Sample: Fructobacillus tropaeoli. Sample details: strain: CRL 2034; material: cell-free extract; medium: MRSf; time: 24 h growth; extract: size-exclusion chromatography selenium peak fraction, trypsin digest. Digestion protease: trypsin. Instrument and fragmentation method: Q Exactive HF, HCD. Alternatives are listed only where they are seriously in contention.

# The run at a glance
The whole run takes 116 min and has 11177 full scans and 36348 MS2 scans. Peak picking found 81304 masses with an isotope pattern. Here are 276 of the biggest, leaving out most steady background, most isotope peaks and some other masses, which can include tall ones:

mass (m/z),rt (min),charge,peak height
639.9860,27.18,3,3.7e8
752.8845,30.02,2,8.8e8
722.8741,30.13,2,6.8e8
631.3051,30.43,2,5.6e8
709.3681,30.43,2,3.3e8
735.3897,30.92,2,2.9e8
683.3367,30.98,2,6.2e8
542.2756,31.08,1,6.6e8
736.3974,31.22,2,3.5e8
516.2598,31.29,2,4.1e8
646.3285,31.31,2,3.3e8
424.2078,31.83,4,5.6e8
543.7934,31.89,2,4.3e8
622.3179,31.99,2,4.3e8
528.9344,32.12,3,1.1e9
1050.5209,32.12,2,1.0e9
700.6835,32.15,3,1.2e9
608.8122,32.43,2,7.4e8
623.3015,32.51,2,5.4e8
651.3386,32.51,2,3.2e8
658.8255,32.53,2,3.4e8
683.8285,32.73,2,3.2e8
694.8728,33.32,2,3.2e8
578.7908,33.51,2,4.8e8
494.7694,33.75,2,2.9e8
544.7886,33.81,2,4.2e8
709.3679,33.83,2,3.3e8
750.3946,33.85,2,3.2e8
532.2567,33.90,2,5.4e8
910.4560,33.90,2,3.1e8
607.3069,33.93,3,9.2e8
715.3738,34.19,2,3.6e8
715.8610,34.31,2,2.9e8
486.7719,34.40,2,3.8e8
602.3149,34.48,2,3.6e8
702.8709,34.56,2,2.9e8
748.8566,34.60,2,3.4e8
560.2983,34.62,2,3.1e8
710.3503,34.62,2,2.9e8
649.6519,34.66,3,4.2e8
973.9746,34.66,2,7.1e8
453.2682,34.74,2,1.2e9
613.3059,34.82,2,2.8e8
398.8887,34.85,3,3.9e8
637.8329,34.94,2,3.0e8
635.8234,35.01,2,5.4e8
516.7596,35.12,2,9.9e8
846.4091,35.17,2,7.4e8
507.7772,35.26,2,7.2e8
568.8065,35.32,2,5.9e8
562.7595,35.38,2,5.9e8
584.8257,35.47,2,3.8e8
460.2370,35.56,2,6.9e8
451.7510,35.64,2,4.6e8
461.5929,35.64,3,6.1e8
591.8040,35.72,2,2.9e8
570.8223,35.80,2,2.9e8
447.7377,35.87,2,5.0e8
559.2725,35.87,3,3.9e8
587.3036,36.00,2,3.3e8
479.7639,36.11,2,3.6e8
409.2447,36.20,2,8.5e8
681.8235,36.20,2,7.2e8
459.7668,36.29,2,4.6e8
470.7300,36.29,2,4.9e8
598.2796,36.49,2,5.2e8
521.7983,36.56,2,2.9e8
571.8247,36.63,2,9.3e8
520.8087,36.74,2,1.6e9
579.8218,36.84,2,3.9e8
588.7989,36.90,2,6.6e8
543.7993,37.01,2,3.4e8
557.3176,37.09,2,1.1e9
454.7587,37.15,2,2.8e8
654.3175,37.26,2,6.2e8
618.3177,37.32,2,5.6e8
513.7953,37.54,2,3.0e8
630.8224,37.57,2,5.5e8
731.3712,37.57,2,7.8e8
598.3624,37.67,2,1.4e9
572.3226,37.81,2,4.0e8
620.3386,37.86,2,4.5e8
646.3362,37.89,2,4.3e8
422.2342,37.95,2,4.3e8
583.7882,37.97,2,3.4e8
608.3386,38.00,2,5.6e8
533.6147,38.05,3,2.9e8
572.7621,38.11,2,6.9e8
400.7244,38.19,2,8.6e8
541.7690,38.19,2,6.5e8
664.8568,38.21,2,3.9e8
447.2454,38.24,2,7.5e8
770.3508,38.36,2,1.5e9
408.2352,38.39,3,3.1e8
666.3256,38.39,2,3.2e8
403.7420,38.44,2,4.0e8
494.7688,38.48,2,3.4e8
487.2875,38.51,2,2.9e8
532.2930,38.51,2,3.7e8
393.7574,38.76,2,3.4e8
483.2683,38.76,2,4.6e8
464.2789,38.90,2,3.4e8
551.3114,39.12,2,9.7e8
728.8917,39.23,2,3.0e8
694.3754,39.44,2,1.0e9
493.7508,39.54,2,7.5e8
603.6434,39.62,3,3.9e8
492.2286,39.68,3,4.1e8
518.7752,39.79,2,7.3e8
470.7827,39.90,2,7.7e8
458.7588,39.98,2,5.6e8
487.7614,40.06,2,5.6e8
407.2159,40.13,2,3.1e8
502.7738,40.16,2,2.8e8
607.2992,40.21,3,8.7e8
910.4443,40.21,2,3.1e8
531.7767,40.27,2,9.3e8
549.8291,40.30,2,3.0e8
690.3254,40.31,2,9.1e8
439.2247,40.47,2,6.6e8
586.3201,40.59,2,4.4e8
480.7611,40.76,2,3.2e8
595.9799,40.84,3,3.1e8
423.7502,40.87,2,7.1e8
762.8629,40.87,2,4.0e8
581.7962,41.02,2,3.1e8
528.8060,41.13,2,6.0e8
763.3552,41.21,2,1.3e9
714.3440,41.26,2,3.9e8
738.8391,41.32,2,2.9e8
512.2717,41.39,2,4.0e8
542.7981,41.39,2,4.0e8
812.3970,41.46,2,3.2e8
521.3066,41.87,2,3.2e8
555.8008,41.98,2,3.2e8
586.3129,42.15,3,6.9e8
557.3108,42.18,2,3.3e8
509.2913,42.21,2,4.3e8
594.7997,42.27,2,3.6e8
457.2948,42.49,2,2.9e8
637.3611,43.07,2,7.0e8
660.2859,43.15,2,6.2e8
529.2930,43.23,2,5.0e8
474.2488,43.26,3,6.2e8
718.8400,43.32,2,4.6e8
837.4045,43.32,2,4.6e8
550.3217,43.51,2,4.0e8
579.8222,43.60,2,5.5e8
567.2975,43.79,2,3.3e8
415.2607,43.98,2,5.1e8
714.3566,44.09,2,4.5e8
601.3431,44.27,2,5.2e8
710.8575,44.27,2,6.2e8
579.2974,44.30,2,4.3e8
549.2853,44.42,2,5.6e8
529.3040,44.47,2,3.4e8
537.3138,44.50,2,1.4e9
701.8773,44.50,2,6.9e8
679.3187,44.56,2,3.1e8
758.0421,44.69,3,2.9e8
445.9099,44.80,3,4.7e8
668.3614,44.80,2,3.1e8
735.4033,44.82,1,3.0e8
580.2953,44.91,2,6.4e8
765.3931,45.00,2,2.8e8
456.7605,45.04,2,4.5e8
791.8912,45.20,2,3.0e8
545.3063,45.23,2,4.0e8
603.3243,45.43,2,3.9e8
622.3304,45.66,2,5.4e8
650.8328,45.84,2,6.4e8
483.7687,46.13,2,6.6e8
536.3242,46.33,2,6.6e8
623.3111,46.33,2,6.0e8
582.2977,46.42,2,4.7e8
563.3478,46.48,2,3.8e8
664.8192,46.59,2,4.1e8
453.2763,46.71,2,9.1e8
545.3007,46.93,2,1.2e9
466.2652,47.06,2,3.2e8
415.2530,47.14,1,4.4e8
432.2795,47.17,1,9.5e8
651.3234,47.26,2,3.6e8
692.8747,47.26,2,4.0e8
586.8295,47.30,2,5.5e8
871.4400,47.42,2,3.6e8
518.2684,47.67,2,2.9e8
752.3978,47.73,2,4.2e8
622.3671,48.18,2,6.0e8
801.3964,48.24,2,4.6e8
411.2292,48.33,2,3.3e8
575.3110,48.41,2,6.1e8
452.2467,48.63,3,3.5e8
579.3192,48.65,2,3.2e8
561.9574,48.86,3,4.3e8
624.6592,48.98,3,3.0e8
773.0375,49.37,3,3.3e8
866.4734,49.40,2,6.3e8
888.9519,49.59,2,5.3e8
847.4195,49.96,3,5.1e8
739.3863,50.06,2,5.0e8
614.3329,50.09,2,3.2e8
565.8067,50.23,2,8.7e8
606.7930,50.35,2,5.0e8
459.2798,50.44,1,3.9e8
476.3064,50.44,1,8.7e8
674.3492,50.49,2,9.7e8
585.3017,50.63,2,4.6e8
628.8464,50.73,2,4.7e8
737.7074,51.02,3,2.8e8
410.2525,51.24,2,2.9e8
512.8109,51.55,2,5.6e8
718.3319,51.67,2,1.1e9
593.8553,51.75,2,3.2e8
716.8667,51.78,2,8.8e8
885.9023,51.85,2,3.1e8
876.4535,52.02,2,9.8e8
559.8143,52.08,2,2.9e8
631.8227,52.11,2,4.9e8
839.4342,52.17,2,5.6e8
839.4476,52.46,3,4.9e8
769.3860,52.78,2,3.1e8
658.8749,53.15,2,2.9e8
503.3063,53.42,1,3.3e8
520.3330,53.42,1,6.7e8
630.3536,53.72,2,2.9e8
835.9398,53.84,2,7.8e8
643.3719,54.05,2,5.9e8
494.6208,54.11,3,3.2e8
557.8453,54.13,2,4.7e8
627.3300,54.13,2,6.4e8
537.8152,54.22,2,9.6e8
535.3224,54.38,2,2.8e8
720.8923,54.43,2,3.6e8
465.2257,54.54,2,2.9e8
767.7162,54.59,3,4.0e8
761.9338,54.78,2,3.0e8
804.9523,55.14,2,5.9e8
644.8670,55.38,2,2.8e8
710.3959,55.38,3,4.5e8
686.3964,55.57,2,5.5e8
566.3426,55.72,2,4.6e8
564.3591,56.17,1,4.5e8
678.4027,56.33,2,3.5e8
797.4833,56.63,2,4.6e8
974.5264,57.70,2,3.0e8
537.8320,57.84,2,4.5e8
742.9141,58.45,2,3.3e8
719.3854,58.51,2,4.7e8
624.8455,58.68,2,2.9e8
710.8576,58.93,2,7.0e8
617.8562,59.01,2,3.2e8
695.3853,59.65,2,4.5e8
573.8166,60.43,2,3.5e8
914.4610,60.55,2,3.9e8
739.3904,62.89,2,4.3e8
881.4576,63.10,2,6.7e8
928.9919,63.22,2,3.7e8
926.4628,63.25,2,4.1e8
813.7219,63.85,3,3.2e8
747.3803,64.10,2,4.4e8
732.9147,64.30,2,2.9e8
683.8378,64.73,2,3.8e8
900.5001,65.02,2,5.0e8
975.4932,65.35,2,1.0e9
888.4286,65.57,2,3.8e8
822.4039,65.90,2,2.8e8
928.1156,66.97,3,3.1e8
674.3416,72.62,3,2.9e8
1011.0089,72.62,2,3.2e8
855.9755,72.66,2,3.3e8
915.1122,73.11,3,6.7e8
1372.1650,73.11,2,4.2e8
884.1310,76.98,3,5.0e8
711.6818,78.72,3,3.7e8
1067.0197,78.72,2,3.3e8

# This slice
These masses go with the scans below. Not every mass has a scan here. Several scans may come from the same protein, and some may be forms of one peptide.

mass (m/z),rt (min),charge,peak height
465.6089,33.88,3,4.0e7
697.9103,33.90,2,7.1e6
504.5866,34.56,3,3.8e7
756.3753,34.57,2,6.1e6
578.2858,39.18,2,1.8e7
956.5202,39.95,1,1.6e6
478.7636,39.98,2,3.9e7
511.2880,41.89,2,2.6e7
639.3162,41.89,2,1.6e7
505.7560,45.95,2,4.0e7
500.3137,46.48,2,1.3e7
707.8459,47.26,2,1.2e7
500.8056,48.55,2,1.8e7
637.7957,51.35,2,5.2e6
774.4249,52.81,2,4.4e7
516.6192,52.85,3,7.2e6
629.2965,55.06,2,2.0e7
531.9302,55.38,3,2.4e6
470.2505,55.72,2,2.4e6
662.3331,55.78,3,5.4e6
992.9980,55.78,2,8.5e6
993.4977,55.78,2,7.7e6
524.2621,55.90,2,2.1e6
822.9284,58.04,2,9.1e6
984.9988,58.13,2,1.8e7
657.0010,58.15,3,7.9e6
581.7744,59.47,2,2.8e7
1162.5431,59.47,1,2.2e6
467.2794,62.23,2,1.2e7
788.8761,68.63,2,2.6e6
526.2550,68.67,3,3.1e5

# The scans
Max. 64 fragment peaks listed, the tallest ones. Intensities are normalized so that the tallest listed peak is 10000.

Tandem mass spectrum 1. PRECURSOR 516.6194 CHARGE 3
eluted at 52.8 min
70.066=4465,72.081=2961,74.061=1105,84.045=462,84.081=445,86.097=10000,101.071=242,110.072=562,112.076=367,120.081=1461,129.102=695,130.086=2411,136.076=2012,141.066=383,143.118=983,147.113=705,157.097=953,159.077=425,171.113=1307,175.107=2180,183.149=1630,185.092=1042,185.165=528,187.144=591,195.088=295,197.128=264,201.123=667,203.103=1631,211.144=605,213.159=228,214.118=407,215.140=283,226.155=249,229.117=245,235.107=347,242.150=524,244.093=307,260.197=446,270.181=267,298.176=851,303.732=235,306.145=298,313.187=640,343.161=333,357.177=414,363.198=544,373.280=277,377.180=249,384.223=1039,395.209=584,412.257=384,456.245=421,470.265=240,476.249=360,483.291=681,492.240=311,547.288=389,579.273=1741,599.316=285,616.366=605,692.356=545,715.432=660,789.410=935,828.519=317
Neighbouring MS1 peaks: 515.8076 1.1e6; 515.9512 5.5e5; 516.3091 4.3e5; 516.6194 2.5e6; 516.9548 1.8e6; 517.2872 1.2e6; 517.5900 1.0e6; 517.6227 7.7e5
Proposed sequence: VAVAAAYLPLSESTR
Confidence: 0.99
Labelled peaks:
y3	363.198
y4	492.240
y5	579.273
y6	692.356
y7	789.410
y7²⁺	395.209
b2	171.113
b3	270.181
b5	412.257
b6	483.291
a2	143.118
int LP-CO	183.149
int LS	201.123
int LP	211.144
int AAA	214.118
int AY	235.107
int AVA	242.150
int PLS	298.176
int AAY	306.145
int AVAA	313.187
int AAAY	377.180
immonium P	70.066
immonium V	72.081
immonium T	74.061
immonium E-H2O	84.045
immonium L/I	86.097
immonium Y	136.076
Another precursor seems to contribute: TTLVNELLK/2 at m/z 515.81, with y1 147.113, b2 203.103, y2 260.197, y3 373.280, y5 616.366, y6 715.432, y7 828.519

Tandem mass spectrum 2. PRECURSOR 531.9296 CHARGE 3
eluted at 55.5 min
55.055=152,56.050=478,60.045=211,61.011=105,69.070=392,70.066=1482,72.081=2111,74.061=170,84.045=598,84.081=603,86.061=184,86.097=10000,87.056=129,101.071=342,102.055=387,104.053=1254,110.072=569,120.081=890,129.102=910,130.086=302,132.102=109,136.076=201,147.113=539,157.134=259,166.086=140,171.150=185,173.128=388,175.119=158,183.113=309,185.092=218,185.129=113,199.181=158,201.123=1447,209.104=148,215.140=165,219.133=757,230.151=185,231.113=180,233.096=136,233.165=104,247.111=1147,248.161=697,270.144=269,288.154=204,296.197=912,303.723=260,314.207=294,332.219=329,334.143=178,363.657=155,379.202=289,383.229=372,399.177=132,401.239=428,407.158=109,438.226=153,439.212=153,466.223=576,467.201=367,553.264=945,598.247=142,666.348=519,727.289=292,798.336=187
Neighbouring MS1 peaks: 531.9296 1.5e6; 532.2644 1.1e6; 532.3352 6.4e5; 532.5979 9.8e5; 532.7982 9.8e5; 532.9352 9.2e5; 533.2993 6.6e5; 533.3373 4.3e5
Proposed sequence: QFAHMEAIISSMTK
Confidence: 0.90
Labelled peaks:
y1	147.113
y1²⁺	74.061
y2	248.161
y3	379.202
y5	553.264
y6	666.348
y1-H2O	129.102
y1-NH3	130.086
y2-H2O	230.151
b4-H2O	466.223
b4-NH3	467.201
b5-NH3	598.247
b6-NH3	727.289
b6-H2O²⁺	363.657
b7-H2O²⁺	399.177
a1	101.071
int AI-CO	157.134
int IS-CO	173.128
int IS-H2O	183.113
int AI	185.129
int IS	201.123
int AH	209.104
int MT	233.096
int ISS-H2O	270.144
int ISS	288.154
int IIS-H2O	296.197
int IIS	314.207
int IISS	401.239
int SSMT	407.158
immonium S	60.045
immonium E-H2O	84.045
immonium K-NH3	84.081
immonium L/I	86.097
immonium E	102.055
immonium M	104.053
immonium H	110.072
immonium F	120.081

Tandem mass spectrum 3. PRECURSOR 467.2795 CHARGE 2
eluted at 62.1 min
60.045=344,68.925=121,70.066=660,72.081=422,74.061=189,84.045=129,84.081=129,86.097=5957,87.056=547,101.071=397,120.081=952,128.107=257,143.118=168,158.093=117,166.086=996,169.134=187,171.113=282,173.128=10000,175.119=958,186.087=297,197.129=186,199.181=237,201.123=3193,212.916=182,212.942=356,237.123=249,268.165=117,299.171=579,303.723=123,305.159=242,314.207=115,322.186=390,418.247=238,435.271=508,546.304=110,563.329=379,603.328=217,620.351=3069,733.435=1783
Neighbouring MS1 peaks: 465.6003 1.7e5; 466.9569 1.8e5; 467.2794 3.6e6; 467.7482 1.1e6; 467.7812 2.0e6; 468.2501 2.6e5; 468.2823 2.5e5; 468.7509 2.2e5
Proposed sequence: SLLGQLFR
Confidence: 0.99
Labelled peaks:
y1	175.119
y2	322.186
y3	435.271
y4	563.329
y5	620.351
y6	733.435
b2	201.123
b3	314.207
y1-NH3	158.093
y2-NH3	305.159
y3-NH3	418.247
y4-NH3	546.304
y5-NH3	603.328
a1	60.045
a2	173.128
int LG-CO	143.118
int LG	171.113
int GQ	186.087
int LGQ	299.171
immonium Q-NH3	84.045
immonium L/I	86.097
immonium Q	101.071
immonium F	120.081

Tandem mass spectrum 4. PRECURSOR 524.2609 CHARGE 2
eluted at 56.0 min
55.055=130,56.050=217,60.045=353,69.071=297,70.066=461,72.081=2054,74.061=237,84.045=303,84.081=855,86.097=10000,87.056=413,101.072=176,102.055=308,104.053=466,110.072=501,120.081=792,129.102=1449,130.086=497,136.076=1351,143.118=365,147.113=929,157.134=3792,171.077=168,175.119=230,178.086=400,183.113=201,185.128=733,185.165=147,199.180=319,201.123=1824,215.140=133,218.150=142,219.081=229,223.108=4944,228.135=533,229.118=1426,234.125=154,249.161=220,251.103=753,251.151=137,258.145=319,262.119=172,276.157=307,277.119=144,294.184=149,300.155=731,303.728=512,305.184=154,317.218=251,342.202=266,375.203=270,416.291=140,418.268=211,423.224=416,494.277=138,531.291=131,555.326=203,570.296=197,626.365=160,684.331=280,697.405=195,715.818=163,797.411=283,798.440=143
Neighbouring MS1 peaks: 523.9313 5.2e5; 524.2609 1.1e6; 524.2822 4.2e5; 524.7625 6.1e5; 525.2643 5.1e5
Proposed sequence: SYLNFFEK
Confidence: 0.90
Labelled peaks:
y1	147.113
y2	276.157
y3	423.224
y4	570.296
y5	684.331
y6	797.411
b2	251.103
y1-H2O	129.102
y1-NH3	130.086
y2-H2O	258.145
a1	60.045
a2	223.108
int LN	228.135
int NF-CO	234.125
int NF	262.119
int FE	277.119
int LNF	375.203
immonium E-H2O	84.045
immonium K-NH3	84.081
immonium L/I	86.097
immonium N	87.056
immonium E	102.055
immonium F	120.081
immonium Y	136.076

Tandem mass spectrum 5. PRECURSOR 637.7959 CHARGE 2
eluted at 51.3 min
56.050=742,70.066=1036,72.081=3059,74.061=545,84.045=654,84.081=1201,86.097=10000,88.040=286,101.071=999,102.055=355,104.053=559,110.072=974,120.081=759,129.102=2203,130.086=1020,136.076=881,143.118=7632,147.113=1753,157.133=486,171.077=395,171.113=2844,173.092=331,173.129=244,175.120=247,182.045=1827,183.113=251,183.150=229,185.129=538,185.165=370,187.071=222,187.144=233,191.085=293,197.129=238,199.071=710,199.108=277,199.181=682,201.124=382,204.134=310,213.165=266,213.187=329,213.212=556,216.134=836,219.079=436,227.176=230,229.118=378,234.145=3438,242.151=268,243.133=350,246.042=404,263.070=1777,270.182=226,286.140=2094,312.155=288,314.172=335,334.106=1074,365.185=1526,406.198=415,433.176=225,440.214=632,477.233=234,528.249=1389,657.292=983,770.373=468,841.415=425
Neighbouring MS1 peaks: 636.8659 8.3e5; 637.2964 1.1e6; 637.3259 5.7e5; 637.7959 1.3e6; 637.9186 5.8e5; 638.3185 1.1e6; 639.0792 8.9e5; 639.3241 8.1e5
Proposed sequence: GLDM[Oxidation]ALEYMSK selected as M+1
Confidence: 0.99
Labelled peaks:
y1	147.113
y2	234.145
y3	365.185
y4	528.249
y5	657.292
y6	770.373
y7	841.415
b2	171.113
b3	286.140
b4	433.176
y1-H2O	129.102
y1-NH3	130.086
y2-H2O	216.134
b5-CH4SO	440.214
a2	143.118
int AL-CO	157.133
int AL	185.129
int M[Oxidation]A-CO	191.085
int LD-CO	201.124
int M[Oxidation]A	219.079
int LD	229.118
int LE	243.133
int DM[Oxidation]	263.070
int ALE	314.172
int DM[Oxidation]A	334.106
int LEY	406.198
int ALEY	477.233
immonium E-H2O	84.045
immonium K-NH3	84.081
immonium L/I	86.097
immonium D	88.040
immonium E	102.055
immonium M	104.053
immonium Y	136.076

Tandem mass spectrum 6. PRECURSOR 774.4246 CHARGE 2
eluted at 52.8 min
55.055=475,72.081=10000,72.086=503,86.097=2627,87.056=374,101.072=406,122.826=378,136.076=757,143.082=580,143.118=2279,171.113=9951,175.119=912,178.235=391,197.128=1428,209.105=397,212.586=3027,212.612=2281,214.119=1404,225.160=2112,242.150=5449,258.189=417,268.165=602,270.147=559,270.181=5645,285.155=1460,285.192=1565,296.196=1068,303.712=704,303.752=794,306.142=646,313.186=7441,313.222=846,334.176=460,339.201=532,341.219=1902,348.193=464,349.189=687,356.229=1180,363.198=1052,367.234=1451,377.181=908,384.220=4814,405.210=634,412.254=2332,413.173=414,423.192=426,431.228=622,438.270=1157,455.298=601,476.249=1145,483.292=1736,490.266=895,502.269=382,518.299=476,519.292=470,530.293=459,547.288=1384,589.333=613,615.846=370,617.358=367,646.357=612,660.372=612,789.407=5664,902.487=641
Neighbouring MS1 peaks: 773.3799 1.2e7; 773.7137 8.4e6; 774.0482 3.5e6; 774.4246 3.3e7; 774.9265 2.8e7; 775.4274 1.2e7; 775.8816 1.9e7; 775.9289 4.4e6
The same neutral mass as scan 1, in a different charge state and at about the same time. Shared peaks include scan 1's b2, b3, b5, b6, y3 and y7.
Proposed sequence: VAVAAAYLPLSESTR
Confidence: 0.99
Labelled peaks:
y1	175.119
y3	363.198
y7	789.407
y8	902.487
b2	171.113
b3	270.181
b4	341.219
b5	412.254
b6	483.292
b7	646.357
a2	143.118
a4	313.222
a6	455.298
int AA	143.082
int AAA	214.119
int AVA	242.150
int AAY	306.142
int AVAA	313.186
int AYL	348.193
int AAAY	377.181
immonium V	72.081
immonium L/I	86.097
immonium Y	136.076

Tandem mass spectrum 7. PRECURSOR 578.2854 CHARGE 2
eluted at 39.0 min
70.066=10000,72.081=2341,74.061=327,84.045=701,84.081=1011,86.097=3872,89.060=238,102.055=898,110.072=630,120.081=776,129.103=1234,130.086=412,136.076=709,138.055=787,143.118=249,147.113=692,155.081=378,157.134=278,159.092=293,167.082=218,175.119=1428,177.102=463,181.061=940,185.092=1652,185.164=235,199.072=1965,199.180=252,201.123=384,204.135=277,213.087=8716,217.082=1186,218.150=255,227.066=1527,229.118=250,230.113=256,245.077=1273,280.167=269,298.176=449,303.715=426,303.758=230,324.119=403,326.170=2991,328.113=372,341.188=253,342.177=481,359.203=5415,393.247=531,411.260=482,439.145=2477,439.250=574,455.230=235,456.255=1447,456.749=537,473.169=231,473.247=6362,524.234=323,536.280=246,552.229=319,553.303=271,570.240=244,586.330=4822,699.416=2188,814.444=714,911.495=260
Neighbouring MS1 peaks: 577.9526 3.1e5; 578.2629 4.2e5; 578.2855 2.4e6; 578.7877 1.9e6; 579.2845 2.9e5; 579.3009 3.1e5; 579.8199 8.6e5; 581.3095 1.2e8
Proposed sequence: EDPDLLNPSR
Confidence: 0.99
Labelled peaks:
y1	175.119
y3	359.203
y4	473.247
y5	586.330
y6	699.416
y7	814.444
y8	911.495
y8²⁺	456.255
b2	245.077
b5	570.240
y3-NH3	342.177
b2-H2O	227.066
b3-H2O	324.119
b4-H2O	439.145
b5-H2O	552.229
a1	102.055
a2	217.082
int PS-H2O	167.082
int PS	185.092
int DL-CO	201.123
int DP	213.087
int DL	229.118
int PDL	326.170
int DPD	328.113
immonium P	70.066
immonium E-H2O	84.045
immonium L/I	86.097

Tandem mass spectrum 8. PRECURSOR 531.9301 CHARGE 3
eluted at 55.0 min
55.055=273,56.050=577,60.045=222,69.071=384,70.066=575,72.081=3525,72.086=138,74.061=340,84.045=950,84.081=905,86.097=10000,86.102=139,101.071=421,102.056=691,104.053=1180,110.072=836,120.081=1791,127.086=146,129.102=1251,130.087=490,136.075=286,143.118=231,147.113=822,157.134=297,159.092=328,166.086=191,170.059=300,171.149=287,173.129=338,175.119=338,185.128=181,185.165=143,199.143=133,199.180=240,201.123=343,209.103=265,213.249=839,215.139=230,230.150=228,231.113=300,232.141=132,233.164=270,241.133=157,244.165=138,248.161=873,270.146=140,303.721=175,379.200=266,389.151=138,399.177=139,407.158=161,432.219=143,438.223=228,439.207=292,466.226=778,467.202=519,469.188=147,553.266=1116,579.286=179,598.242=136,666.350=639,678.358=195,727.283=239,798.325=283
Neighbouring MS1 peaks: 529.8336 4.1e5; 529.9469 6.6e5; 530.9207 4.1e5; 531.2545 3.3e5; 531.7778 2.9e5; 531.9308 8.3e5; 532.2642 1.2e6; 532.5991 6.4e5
The same precursor as scan 2 and at about the same time. Shared peaks include scan 2's y1, y1²⁺, y2, y3, y5 and y6.
Proposed sequence: QFAHMEAIISSMTK
Confidence: 0.90
Labelled peaks:
y1	147.113
y1²⁺	74.061
y2	248.161
y3	379.200
y5	553.266
y6	666.350
y1-H2O	129.102
y1-NH3	130.087
y2-H2O	230.150
b4-NH3	467.202
b5-NH3	598.242
b6-NH3	727.283
b7-NH3	798.325
b7-H2O²⁺	399.177
a1	101.071
int AI-CO	157.134
int IS-CO	173.129
int AI	185.128
int IS	201.123
int AH	209.103
int SSMT	407.158
int AHME	469.188
immonium S	60.045
immonium E-H2O	84.045
immonium K-NH3	84.081
immonium L/I	86.097
immonium E	102.056
immonium M	104.053
immonium H	110.072
immonium F	120.081

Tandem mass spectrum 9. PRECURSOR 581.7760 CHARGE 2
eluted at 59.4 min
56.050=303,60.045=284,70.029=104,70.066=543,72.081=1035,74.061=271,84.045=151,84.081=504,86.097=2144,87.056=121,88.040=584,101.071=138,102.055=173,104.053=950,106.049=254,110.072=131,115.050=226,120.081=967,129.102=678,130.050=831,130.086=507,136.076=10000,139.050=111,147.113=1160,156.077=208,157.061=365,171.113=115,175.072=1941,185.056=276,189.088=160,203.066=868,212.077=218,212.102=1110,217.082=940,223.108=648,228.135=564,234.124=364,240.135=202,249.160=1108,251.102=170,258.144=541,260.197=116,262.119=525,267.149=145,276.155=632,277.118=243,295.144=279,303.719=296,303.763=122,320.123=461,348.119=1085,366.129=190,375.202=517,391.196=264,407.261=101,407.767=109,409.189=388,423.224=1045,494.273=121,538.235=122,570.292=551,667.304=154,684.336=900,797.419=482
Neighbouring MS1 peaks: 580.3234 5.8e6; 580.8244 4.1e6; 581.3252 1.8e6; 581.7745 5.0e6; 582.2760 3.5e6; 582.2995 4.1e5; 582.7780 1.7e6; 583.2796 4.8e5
Compared with scan 4, the neutral mass is about 115.03 Da heavier. The peaks in common include that scan's y1, y2, y3, y4, y5 and y6. Shifted by that mass: that scan's b2 to 366.129 (b3 here).
Proposed sequence: DSYLNFFEK
Confidence: 0.99
Labelled peaks:
y1	147.113
y2	276.155
y3	423.224
y4	570.292
y5	684.336
y6	797.419
b2	203.066
b3	366.129
y1-H2O	129.102
y1-NH3	130.086
y2-H2O	258.144
y5-NH3	667.304
b2-H2O	185.056
b3-H2O	348.119
a1	88.040
a2	175.072
int SY-CO	223.108
int LN	228.135
int NF-CO	234.124
int SY	251.102
int NF	262.119
int FF-CO	267.149
int FE	277.118
int FF	295.144
int LNF	375.202
int YLN	391.196
int NFF	409.189
immonium S	60.045
immonium E-H2O	84.045
immonium K-NH3	84.081
immonium L/I	86.097
immonium N	87.056
immonium E	102.055
immonium F	120.081
immonium Y	136.076

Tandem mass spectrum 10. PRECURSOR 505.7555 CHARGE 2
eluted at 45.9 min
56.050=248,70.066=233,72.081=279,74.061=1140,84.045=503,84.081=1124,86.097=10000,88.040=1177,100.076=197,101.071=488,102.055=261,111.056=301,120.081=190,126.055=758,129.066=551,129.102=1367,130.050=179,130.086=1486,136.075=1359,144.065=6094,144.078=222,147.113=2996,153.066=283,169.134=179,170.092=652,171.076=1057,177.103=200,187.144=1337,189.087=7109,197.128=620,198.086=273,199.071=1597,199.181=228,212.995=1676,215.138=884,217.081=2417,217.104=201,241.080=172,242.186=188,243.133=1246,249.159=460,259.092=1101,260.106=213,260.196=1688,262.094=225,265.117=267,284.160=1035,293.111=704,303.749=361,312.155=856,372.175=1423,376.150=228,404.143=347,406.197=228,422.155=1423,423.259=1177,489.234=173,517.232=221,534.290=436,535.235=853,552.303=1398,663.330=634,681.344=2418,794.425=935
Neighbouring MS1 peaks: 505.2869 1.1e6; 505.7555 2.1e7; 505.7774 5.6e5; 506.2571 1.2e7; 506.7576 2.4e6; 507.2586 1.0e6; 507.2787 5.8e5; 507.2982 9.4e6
Proposed sequence: DTLEEYIK
Confidence: 0.99
Labelled peaks:
y1	147.113
y2	260.196
y3	423.259
y4	552.303
y5	681.344
y6	794.425
b2	217.081
y1-H2O	129.102
y1-NH3	130.086
y2-H2O	242.186
y4-H2O	534.290
y5-H2O	663.330
b2-H2O	199.071
b3-H2O	312.155
a1	88.040
a2	189.087
int TL-CO	187.144
int TL-H2O	197.128
int TL	215.138
int EE-H2O	241.080
int LE	243.133
int EE	259.092
int EY-CO	265.117
int EY	293.111
int LEE	372.175
int EEY-H2O	404.143
int EYI	406.197
int EEY	422.155
int LEEY	535.235
immonium T	74.061
immonium E-H2O	84.045
immonium K-NH3	84.081
immonium L/I	86.097
immonium E	102.055
immonium Y	136.075

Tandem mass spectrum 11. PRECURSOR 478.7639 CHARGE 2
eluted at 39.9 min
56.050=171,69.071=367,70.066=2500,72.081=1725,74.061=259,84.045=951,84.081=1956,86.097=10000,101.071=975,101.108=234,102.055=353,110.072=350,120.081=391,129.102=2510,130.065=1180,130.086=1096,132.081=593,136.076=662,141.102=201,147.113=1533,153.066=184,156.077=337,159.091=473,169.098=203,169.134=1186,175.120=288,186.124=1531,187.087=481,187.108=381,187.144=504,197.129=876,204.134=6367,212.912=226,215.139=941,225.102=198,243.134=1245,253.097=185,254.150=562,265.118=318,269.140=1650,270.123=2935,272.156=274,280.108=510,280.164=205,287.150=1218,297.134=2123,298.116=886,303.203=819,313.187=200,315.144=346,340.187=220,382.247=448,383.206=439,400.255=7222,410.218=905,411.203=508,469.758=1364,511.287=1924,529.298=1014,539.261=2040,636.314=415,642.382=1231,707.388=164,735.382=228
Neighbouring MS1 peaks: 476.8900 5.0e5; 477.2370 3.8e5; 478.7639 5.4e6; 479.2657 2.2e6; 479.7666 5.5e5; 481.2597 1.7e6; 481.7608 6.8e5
Proposed sequence: QWIEPVGK
Confidence: 0.99
Labelled peaks:
y1	147.113
y2	204.134
y3	303.203
y4	400.255
y5	529.298
y6	642.382
b2	315.144
y1-H2O	129.102
y1-NH3	130.086
y2-H2O	186.124
y2-NH3	187.108
y4-H2O	382.247
y5-H2O	511.287
b2-H2O	297.134
b2-NH3	298.116
b3-H2O	410.218
b3-NH3	411.203
b4-H2O	539.261
b5-H2O	636.314
b6-H2O	735.382
a1	101.071
a2	287.150
parent-H2O²⁺	469.758
int PV-CO	169.134
int PV	197.129
int IE-CO	215.139
int IE	243.134
int PVG	254.150
int IEP	340.187
immonium P	70.066
immonium V	72.081
immonium E-H2O	84.045
immonium K-NH3	84.081
immonium L/I	86.097
immonium K	101.108
immonium E	102.055
immonium W	159.091

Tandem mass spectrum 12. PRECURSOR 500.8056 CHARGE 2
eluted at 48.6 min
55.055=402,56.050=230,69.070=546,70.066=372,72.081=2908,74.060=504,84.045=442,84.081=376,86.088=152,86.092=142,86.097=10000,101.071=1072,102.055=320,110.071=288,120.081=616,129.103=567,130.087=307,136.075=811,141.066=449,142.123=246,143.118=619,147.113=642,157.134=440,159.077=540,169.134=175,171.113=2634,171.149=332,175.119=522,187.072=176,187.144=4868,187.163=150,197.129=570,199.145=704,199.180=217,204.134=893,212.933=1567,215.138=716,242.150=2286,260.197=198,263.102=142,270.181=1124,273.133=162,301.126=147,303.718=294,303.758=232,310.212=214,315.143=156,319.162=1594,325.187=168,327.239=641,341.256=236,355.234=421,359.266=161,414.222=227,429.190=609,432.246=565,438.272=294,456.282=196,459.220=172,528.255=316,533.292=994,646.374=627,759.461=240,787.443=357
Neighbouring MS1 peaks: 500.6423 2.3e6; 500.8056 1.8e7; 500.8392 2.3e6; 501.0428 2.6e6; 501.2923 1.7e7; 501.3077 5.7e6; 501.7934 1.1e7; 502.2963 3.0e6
Proposed sequence: IGALITIN[Deamidated]GK
Confidence: 0.99
Labelled peaks:
y1	147.113
y2	204.134
y3	319.162
y4	432.246
y5	533.292
y6	646.374
y7	759.461
b2	171.113
b3	242.150
b4	355.234
y1-H2O	129.103
y1-NH3	130.087
a2	143.118
a4	327.239
int IT-CO	187.144
int IT-H2O	197.129
int IT	215.138
immonium T	74.060
immonium K-NH3	84.081
immonium L/I	86.097

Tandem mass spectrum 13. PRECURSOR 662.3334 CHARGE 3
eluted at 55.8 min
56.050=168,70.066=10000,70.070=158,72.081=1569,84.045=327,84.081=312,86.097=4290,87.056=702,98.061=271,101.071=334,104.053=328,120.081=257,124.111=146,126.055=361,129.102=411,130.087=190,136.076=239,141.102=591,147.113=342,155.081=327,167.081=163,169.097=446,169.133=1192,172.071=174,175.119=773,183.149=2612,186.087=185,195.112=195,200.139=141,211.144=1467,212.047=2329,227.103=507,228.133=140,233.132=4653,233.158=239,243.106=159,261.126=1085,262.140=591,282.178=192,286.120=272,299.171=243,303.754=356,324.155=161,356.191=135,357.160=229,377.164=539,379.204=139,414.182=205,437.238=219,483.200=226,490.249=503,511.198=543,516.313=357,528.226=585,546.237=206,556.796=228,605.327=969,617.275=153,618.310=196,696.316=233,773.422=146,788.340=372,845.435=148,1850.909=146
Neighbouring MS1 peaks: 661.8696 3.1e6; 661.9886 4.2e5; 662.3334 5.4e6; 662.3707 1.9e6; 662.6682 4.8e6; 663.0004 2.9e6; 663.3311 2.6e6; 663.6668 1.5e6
Proposed sequence: M[Oxidation]IPGMAGNPALANLQIDDK
Confidence: 0.98
Labelled peaks:
y1	147.113
y2	262.140
y3	377.164
y4	490.249
y5	618.310
y7	845.435
b2	261.126
b5	546.237
b6	617.275
b8	788.340
y1-H2O	129.102
y1-NH3	130.087
b5-H2O	528.226
a2	233.132
int PA-CO	141.102
int PG	155.081
int PA	169.097
int GN	172.071
int IP-CO	183.149
int AN	186.087
int NL-CO	200.139
int IP	211.144
int NL	228.133
int AGN	243.106
int PAL	282.178
int PGM	286.120
int LAN	299.171
int NLQ	356.191
int PGMA	357.160
int PGMAG	414.182
immonium P	70.066
immonium Q-NH3	84.045
immonium K-NH3	84.081
immonium L/I	86.097
immonium N	87.056
immonium Q	101.071
immonium M	104.053

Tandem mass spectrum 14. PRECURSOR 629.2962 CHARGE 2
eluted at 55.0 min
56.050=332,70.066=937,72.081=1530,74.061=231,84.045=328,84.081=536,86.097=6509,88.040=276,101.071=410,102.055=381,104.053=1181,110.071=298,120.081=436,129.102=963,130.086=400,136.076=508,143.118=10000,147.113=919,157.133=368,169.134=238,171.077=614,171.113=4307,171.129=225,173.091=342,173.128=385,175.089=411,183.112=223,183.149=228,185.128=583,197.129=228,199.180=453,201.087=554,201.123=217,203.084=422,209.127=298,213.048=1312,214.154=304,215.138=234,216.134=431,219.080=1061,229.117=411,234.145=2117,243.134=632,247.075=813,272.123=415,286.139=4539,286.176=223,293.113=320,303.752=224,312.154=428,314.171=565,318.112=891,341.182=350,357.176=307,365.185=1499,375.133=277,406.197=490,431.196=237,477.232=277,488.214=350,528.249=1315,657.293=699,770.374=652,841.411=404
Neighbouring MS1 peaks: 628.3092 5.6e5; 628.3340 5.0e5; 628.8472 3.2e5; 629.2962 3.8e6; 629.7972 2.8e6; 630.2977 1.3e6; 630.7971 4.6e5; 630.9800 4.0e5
Proposed sequence: GLDMALEYMSK
Confidence: 0.99
Labelled peaks:
y1	147.113
y2	234.145
y3	365.185
y4	528.249
y5	657.293
y6	770.374
y7	841.411
b2	171.113
b3	286.139
b5	488.214
y1-H2O	129.102
y1-NH3	130.086
y2-H2O	216.134
a2	143.118
int AL-CO	157.133
int MA-CO	175.089
int AL	185.128
int LD-CO	201.123
int MA	203.084
int LE-CO	215.138
int MS	219.080
int LD	229.117
int LE	243.134
int DM	247.075
int EY	293.113
int ALE	314.171
int DMA	318.112
int LEY	406.197
int LDMA	431.196
int ALEY	477.232
immonium E-H2O	84.045
immonium K-NH3	84.081
immonium L/I	86.097
immonium D	88.040
immonium E	102.055
immonium M	104.053
immonium Y	136.076

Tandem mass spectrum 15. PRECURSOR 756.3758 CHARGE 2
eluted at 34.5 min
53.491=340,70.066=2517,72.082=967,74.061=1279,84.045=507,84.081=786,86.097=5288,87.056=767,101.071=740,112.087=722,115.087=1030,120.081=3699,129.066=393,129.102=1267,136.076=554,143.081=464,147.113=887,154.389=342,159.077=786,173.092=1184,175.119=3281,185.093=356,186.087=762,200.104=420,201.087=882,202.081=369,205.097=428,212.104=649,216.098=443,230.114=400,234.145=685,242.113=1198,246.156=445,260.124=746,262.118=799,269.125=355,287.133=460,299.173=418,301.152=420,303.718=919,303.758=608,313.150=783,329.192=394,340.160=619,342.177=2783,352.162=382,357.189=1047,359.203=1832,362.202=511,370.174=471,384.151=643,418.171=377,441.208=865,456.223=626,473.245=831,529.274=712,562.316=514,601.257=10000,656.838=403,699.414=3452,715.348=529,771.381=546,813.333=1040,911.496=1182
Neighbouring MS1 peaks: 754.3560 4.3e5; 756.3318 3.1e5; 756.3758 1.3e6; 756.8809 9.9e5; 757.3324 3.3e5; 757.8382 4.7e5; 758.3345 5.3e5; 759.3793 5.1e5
Compared with scan 7, this peptide measures about 356.18 Da heavier. Recurring here: scan 7's y1, y3, y4, y6 and y8. Shifted by that mass: that scan's b2 to 601.257 (b5 here).
Proposed sequence: AEREDPDLLNPSR
Confidence: 0.99
Labelled peaks:
y1	175.119
y3	359.203
y4	473.245
y6	699.414
y8	911.496
b2	201.087
b3	357.189
b5	601.257
b7	813.333
y3-NH3	342.177
y4-NH3	456.223
b3-NH3	340.160
a2	173.092
a3	329.192
int PS	185.093
int NP	212.104
immonium P	70.066
immonium E-H2O	84.045
immonium L/I	86.097
immonium N	87.056
immonium R-NH3	112.087

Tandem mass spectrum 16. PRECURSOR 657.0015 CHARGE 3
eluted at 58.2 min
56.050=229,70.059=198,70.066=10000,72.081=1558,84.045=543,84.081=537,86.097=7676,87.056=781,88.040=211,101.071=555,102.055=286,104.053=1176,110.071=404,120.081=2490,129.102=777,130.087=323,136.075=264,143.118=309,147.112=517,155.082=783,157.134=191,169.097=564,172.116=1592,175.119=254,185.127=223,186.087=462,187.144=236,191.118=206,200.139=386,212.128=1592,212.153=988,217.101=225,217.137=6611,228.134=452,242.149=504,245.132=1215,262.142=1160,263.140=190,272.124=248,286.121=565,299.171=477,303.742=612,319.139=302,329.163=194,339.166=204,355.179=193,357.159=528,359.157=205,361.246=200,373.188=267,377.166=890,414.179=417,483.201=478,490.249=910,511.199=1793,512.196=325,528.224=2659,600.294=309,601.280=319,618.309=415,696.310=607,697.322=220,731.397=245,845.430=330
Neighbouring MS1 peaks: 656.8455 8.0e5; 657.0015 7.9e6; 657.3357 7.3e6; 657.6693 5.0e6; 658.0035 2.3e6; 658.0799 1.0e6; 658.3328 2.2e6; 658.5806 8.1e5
Against scan 13, this peptide measures about 16.00 Da lighter. Recurring here: that scan's y1, y2, y3, y4, y5 and y7. Moved by the same mass: that scan's b2 to 245.132, b6 to 601.280.
Proposed sequence: MIPGMAGNPALANLQIDDK
Confidence: 0.99
Labelled peaks:
y1	147.112
y2	262.142
y3	377.166
y4	490.249
y5	618.309
y6	731.397
y7	845.430
b2	245.132
b6	601.280
y1-H2O	129.102
y1-NH3	130.087
y3-H2O	359.157
y5-H2O	600.294
a2	217.137
int PG	155.082
int AL-CO	157.134
int PA	169.097
int AL	185.127
int AN	186.087
int NL-CO	200.139
int NL	228.134
int LQ	242.149
int PGM	286.121
int LAN	299.171
int PGMA	357.159
int PGMAG	414.179
int PGMAGN	528.224
immonium P	70.066
immonium Q-NH3	84.045
immonium K-NH3	84.081
immonium L/I	86.097
immonium N	87.056
immonium D	88.040
immonium Q	101.071
immonium M	104.053

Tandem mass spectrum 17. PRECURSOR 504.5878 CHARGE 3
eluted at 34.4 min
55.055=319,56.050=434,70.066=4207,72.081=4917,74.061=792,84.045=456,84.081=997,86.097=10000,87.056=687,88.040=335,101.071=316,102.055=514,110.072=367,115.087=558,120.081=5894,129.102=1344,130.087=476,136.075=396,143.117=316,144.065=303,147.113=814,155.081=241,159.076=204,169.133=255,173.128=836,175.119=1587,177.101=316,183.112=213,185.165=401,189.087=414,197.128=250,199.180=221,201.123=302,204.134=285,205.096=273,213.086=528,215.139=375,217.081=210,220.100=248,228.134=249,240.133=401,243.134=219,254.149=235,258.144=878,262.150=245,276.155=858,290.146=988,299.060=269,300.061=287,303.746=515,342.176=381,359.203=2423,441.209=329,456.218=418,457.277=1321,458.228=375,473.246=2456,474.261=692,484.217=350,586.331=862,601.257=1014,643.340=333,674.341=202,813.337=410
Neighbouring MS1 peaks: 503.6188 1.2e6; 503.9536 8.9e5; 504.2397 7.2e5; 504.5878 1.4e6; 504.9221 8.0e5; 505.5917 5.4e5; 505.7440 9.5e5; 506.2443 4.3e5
Same neutral mass as scan 15, in a different charge state and at about the same time. Shared peaks include scan 15's b5, b7, y1, y3 and y4.
Proposed sequence: AEREDPDLLNPSR
Confidence: 0.99
Labelled peaks:
y1	175.119
y2	262.150
y3	359.203
y4	473.246
y5	586.331
b5	601.257
b7	813.337
y3-NH3	342.176
y4-NH3	456.218
int DP	213.086
int LN	228.134
immonium P	70.066
immonium E-H2O	84.045
immonium L/I	86.097
immonium N	87.056
immonium D	88.040
immonium E	102.055

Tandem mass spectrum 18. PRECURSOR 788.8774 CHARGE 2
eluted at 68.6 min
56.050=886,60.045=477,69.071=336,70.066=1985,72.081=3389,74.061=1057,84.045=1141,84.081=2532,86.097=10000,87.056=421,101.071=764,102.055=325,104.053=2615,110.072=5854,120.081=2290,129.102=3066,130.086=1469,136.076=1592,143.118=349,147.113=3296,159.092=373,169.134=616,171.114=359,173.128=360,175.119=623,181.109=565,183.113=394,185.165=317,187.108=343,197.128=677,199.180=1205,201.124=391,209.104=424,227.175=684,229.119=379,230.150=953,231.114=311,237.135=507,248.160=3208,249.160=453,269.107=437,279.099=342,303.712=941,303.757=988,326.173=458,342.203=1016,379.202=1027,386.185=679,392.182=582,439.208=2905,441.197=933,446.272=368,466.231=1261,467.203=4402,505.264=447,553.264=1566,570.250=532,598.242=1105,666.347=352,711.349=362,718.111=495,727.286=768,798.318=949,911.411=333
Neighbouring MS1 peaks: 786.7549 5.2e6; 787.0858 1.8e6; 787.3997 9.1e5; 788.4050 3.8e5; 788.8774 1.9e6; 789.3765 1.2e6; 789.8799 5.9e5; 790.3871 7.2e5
Relative to scan 2, the neutral mass is about 17.03 Da lighter. Recurring here: that scan's y1, y2, y3, y5 and y6.
Proposed sequence: [Gln->pyro-Glu]-QFAHMEAIISSMTK
Confidence: 0.99
Labelled peaks:
y1	147.113
y2	248.160
y3	379.202
y4	466.231
y5	553.264
y6	666.347
b4	467.203
b5	598.242
b6	727.286
b7	798.318
b8	911.411
y1-H2O	129.102
y1-NH3	130.086
y2-H2O	230.150
a1	84.045
a2	231.114
a4	439.208
a5	570.250
int IS-CO	173.128
int AH-CO	181.109
int IS-H2O	183.113
int II-CO	199.180
int IS	201.124
int AH	209.104
int II	227.175
int HM	269.107
immonium S	60.045
immonium T	74.061
immonium K-NH3	84.081
immonium L/I	86.097
immonium Q	101.071
immonium E	102.055
immonium M	104.053
immonium H	110.072
immonium F	120.081

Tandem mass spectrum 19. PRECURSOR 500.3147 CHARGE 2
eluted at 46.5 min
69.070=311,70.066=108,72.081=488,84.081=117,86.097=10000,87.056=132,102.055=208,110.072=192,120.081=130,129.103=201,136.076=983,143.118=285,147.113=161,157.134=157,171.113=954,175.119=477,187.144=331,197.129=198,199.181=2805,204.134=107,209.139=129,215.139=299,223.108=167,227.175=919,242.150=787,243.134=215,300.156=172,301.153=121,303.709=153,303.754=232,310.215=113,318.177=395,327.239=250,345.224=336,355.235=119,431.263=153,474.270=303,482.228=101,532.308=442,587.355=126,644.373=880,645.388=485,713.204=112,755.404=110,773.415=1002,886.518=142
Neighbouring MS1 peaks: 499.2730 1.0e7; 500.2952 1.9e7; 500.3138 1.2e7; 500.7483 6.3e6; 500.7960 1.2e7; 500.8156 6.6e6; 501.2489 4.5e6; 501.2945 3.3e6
Compared with scan 12, this peptide measures about 0.98 Da lighter. Shared peaks include scan 12's b2, b3, b4, y1 and y2. Shifted by that mass: that scan's y3 to 318.177, y4 to 431.263, y5 to 532.308, y6 to 645.388.
Proposed sequence: IGALITINGK
Confidence: 0.99
Labelled peaks:
y1	147.113
y2	204.134
y3	318.177
y4	431.263
y5	532.308
y6	645.388
b2	171.113
b3	242.150
b4	355.235
y1-H2O	129.103
y3-NH3	301.153
a2	143.118
a4	327.239
int IT-CO	187.144
int IT-H2O	197.129
int LI-CO	199.181
int IT	215.139
int LI	227.175
immonium K-NH3	84.081
immonium L/I	86.097
immonium N	87.056

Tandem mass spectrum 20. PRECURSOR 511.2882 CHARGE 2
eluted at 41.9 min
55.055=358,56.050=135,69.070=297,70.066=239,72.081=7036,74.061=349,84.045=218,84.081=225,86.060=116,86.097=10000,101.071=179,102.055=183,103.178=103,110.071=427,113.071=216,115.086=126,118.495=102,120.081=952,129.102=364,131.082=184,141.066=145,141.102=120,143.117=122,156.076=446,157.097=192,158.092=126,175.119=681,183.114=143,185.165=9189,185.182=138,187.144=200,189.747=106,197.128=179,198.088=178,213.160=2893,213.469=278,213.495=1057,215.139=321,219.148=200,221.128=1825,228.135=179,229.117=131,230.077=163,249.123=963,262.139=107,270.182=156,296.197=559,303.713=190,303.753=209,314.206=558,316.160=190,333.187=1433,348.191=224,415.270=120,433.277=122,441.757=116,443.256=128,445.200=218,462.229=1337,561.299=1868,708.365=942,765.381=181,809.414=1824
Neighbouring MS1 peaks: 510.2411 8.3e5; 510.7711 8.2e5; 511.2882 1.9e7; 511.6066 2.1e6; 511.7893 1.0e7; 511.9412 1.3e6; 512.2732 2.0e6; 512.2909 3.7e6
Proposed sequence: VITFVEGTR
Confidence: 0.99
Labelled peaks:
y1	175.119
y3	333.187
y4	462.229
y5	561.299
y6	708.365
y7	809.414
b2	213.160
b3	314.206
y1-NH3	158.092
y3-NH3	316.160
y4-NH3	445.200
b3-H2O	296.197
a2	185.165
int IT-CO	187.144
int IT-H2O	197.128
int IT	215.139
int TF-CO	221.128
int VE	229.117
int TF	249.123
int TFV	348.191
immonium V	72.081
immonium T	74.061
immonium E-H2O	84.045
immonium L/I	86.097
immonium E	102.055
immonium F	120.081

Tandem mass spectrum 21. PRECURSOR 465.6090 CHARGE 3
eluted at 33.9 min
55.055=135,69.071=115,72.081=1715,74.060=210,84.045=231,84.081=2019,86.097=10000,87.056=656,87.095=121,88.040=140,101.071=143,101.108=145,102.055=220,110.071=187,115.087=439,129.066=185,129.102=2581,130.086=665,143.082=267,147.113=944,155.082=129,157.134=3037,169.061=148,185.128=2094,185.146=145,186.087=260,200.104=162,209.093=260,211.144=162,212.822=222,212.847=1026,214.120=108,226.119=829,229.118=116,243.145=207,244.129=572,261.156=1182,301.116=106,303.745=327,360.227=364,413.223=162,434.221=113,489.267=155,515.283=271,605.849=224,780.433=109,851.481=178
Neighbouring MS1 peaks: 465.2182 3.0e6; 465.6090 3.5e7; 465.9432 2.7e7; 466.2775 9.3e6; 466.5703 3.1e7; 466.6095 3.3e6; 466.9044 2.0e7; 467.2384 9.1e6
Proposed sequence: LAAGAGRPIVEVNK
Confidence: 0.90
Labelled peaks:
y1	147.113
y1²⁺	74.060
y2	261.156
y3	360.227
y4	489.267
y12²⁺	605.849
b2	185.128
y1-H2O	129.102
y1-NH3	130.086
y2-H2O	243.145
y2-NH3	244.129
a2	157.134
int AG-CO	101.071
int AA-CO	115.087
int AG	129.066
int AA	143.082
int GAG	186.087
int AAG	200.104
int PI	211.144
int VN	214.120
int VE	229.118
immonium V	72.081
immonium E-H2O	84.045
immonium K-NH3	84.081
immonium L/I	86.097
immonium N	87.056
immonium K	101.108
immonium E	102.055

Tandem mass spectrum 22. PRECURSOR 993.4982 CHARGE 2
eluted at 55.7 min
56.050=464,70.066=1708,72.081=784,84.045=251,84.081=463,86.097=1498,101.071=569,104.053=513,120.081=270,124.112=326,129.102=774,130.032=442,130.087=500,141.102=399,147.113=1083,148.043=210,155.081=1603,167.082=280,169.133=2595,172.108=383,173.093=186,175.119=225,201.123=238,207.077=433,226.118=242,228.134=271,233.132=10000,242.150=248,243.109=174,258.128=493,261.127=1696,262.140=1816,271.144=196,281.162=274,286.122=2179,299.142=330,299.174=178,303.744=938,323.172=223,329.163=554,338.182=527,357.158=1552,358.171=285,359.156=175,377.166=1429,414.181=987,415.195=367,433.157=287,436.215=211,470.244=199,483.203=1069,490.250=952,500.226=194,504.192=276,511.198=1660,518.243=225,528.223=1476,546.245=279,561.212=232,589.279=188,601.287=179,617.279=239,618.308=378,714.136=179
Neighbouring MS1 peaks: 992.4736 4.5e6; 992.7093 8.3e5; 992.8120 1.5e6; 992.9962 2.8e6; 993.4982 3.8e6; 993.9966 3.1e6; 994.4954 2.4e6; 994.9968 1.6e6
Proposed sequence: M[Oxidation]IPGMAGNPALANLQIDDK selected as M+1
Confidence: 0.98
Labelled peaks:
y1	147.113
y2	262.140
y3	377.166
y4	490.250
y5	618.308
b2	261.127
b5	546.245
b6	617.279
y1-H2O	129.102
y1-NH3	130.087
y3-H2O	359.156
y5-NH3	601.287
a2	233.132
a5	518.243
a6	589.279
int PG	155.081
int NL	228.134
int LQ	242.150
int AGN	243.109
int PGM	286.122
int LAN	299.174
int PGMA	357.158
int PGMAG	414.181
int PGMAGN	528.223
immonium P	70.066
immonium Q-NH3	84.045
immonium K-NH3	84.081
immonium L/I	86.097
immonium Q	101.071
immonium M	104.053

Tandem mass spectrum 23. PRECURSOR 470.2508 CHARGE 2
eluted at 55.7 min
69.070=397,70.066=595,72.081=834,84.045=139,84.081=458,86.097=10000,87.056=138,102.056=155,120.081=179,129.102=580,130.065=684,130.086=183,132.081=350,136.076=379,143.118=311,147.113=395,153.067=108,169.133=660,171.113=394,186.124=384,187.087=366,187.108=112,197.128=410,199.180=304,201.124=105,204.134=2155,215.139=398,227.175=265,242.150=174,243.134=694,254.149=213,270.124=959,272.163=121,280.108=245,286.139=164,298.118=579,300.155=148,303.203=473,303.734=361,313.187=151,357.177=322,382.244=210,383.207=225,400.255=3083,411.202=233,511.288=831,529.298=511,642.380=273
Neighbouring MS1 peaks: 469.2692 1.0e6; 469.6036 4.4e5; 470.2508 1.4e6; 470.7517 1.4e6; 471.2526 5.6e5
Compared with scan 11, the neutral mass is about 17.03 Da lighter. Recurring here: scan 11's y1, y2, y3, y4, y5 and y6. Moved by the same mass: that scan's b2 to 298.118.
Proposed sequence: [Gln->pyro-Glu]-QWIEPVGK
Confidence: 0.99
Labelled peaks:
y1	147.113
y2	204.134
y3	303.203
y4	400.255
y5	529.298
y6	642.380
b2	298.118
b3	411.202
y1-H2O	129.102
y1-NH3	130.086
y2-H2O	186.124
y2-NH3	187.108
y4-H2O	382.244
y5-H2O	511.288
b2-H2O	280.108
a1	84.045
a2	270.124
a3	383.207
int PV-CO	169.133
int PV	197.128
int IE-CO	215.139
int IE	243.134
int PVG	254.149
immonium P	70.066
immonium V	72.081
immonium K-NH3	84.081
immonium L/I	86.097
immonium E	102.056

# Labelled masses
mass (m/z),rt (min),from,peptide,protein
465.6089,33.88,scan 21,LAAGAGRPIVEVNK,ffh
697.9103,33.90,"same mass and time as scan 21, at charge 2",LAAGAGRPIVEVNK,ffh
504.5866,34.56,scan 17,AEREDPDLLNPSR,ffh
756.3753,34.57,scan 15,AEREDPDLLNPSR,ffh
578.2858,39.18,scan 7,EDPDLLNPSR,ffh
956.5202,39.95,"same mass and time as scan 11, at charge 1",QWIEPVGK,dacA
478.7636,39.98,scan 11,QWIEPVGK,dacA
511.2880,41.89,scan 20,VITFVEGTR,dacA
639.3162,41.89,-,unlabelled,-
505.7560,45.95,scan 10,DTLEEYIK,dacA
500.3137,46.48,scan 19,IGALITINGK,dacA
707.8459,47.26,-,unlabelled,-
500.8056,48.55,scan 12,IGALITIN[Deamidated]GK,dacA
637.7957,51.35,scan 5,GLDM[Oxidation]ALEYMSK selected as M+1,dacA
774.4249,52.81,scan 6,VAVAAAYLPLSESTR,dacA
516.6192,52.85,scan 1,VAVAAAYLPLSESTR,dacA
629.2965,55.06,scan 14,GLDMALEYMSK,dacA
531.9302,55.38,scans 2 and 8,QFAHMEAIISSMTK,ffh
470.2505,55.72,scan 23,[Gln->pyro-Glu]-QWIEPVGK,dacA
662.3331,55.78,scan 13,M[Oxidation]IPGMAGNPALANLQIDDK,ffh
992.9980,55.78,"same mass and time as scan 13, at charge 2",M[Oxidation]IPGMAGNPALANLQIDDK,ffh
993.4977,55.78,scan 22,M[Oxidation]IPGMAGNPALANLQIDDK selected as M+1,ffh
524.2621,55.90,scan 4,SYLNFFEK,dacA
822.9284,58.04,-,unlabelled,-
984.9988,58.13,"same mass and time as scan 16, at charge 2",MIPGMAGNPALANLQIDDK,ffh
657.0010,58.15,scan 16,MIPGMAGNPALANLQIDDK,ffh
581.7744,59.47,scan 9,DSYLNFFEK,dacA
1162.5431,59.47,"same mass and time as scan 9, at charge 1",DSYLNFFEK,dacA
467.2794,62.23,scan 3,SLLGQLFR,dacA
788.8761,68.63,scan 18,[Gln->pyro-Glu]-QFAHMEAIISSMTK,ffh
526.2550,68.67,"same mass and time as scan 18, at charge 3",[Gln->pyro-Glu]-QFAHMEAIISSMTK,ffh

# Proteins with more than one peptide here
- Scans 1, 3, 4, 5, 6, 9, 10, 11, 12, 14, 19, 20 and 23: 9 peptides of Diadenylate cyclase (dacA, A0A3F3H005). These scans cover residues 28-36, 114-124, 127-144, 180-194, 242-258 and 263-270 of its 274 residues.
- Scans 2, 7, 8, 13, 15, 16, 17, 18, 21 and 22: 5 peptides of Signal recognition particle protein (ffh, A0A3F3H1Y3). These scans cover residues 362-407 and 411-424 of its 500 residues.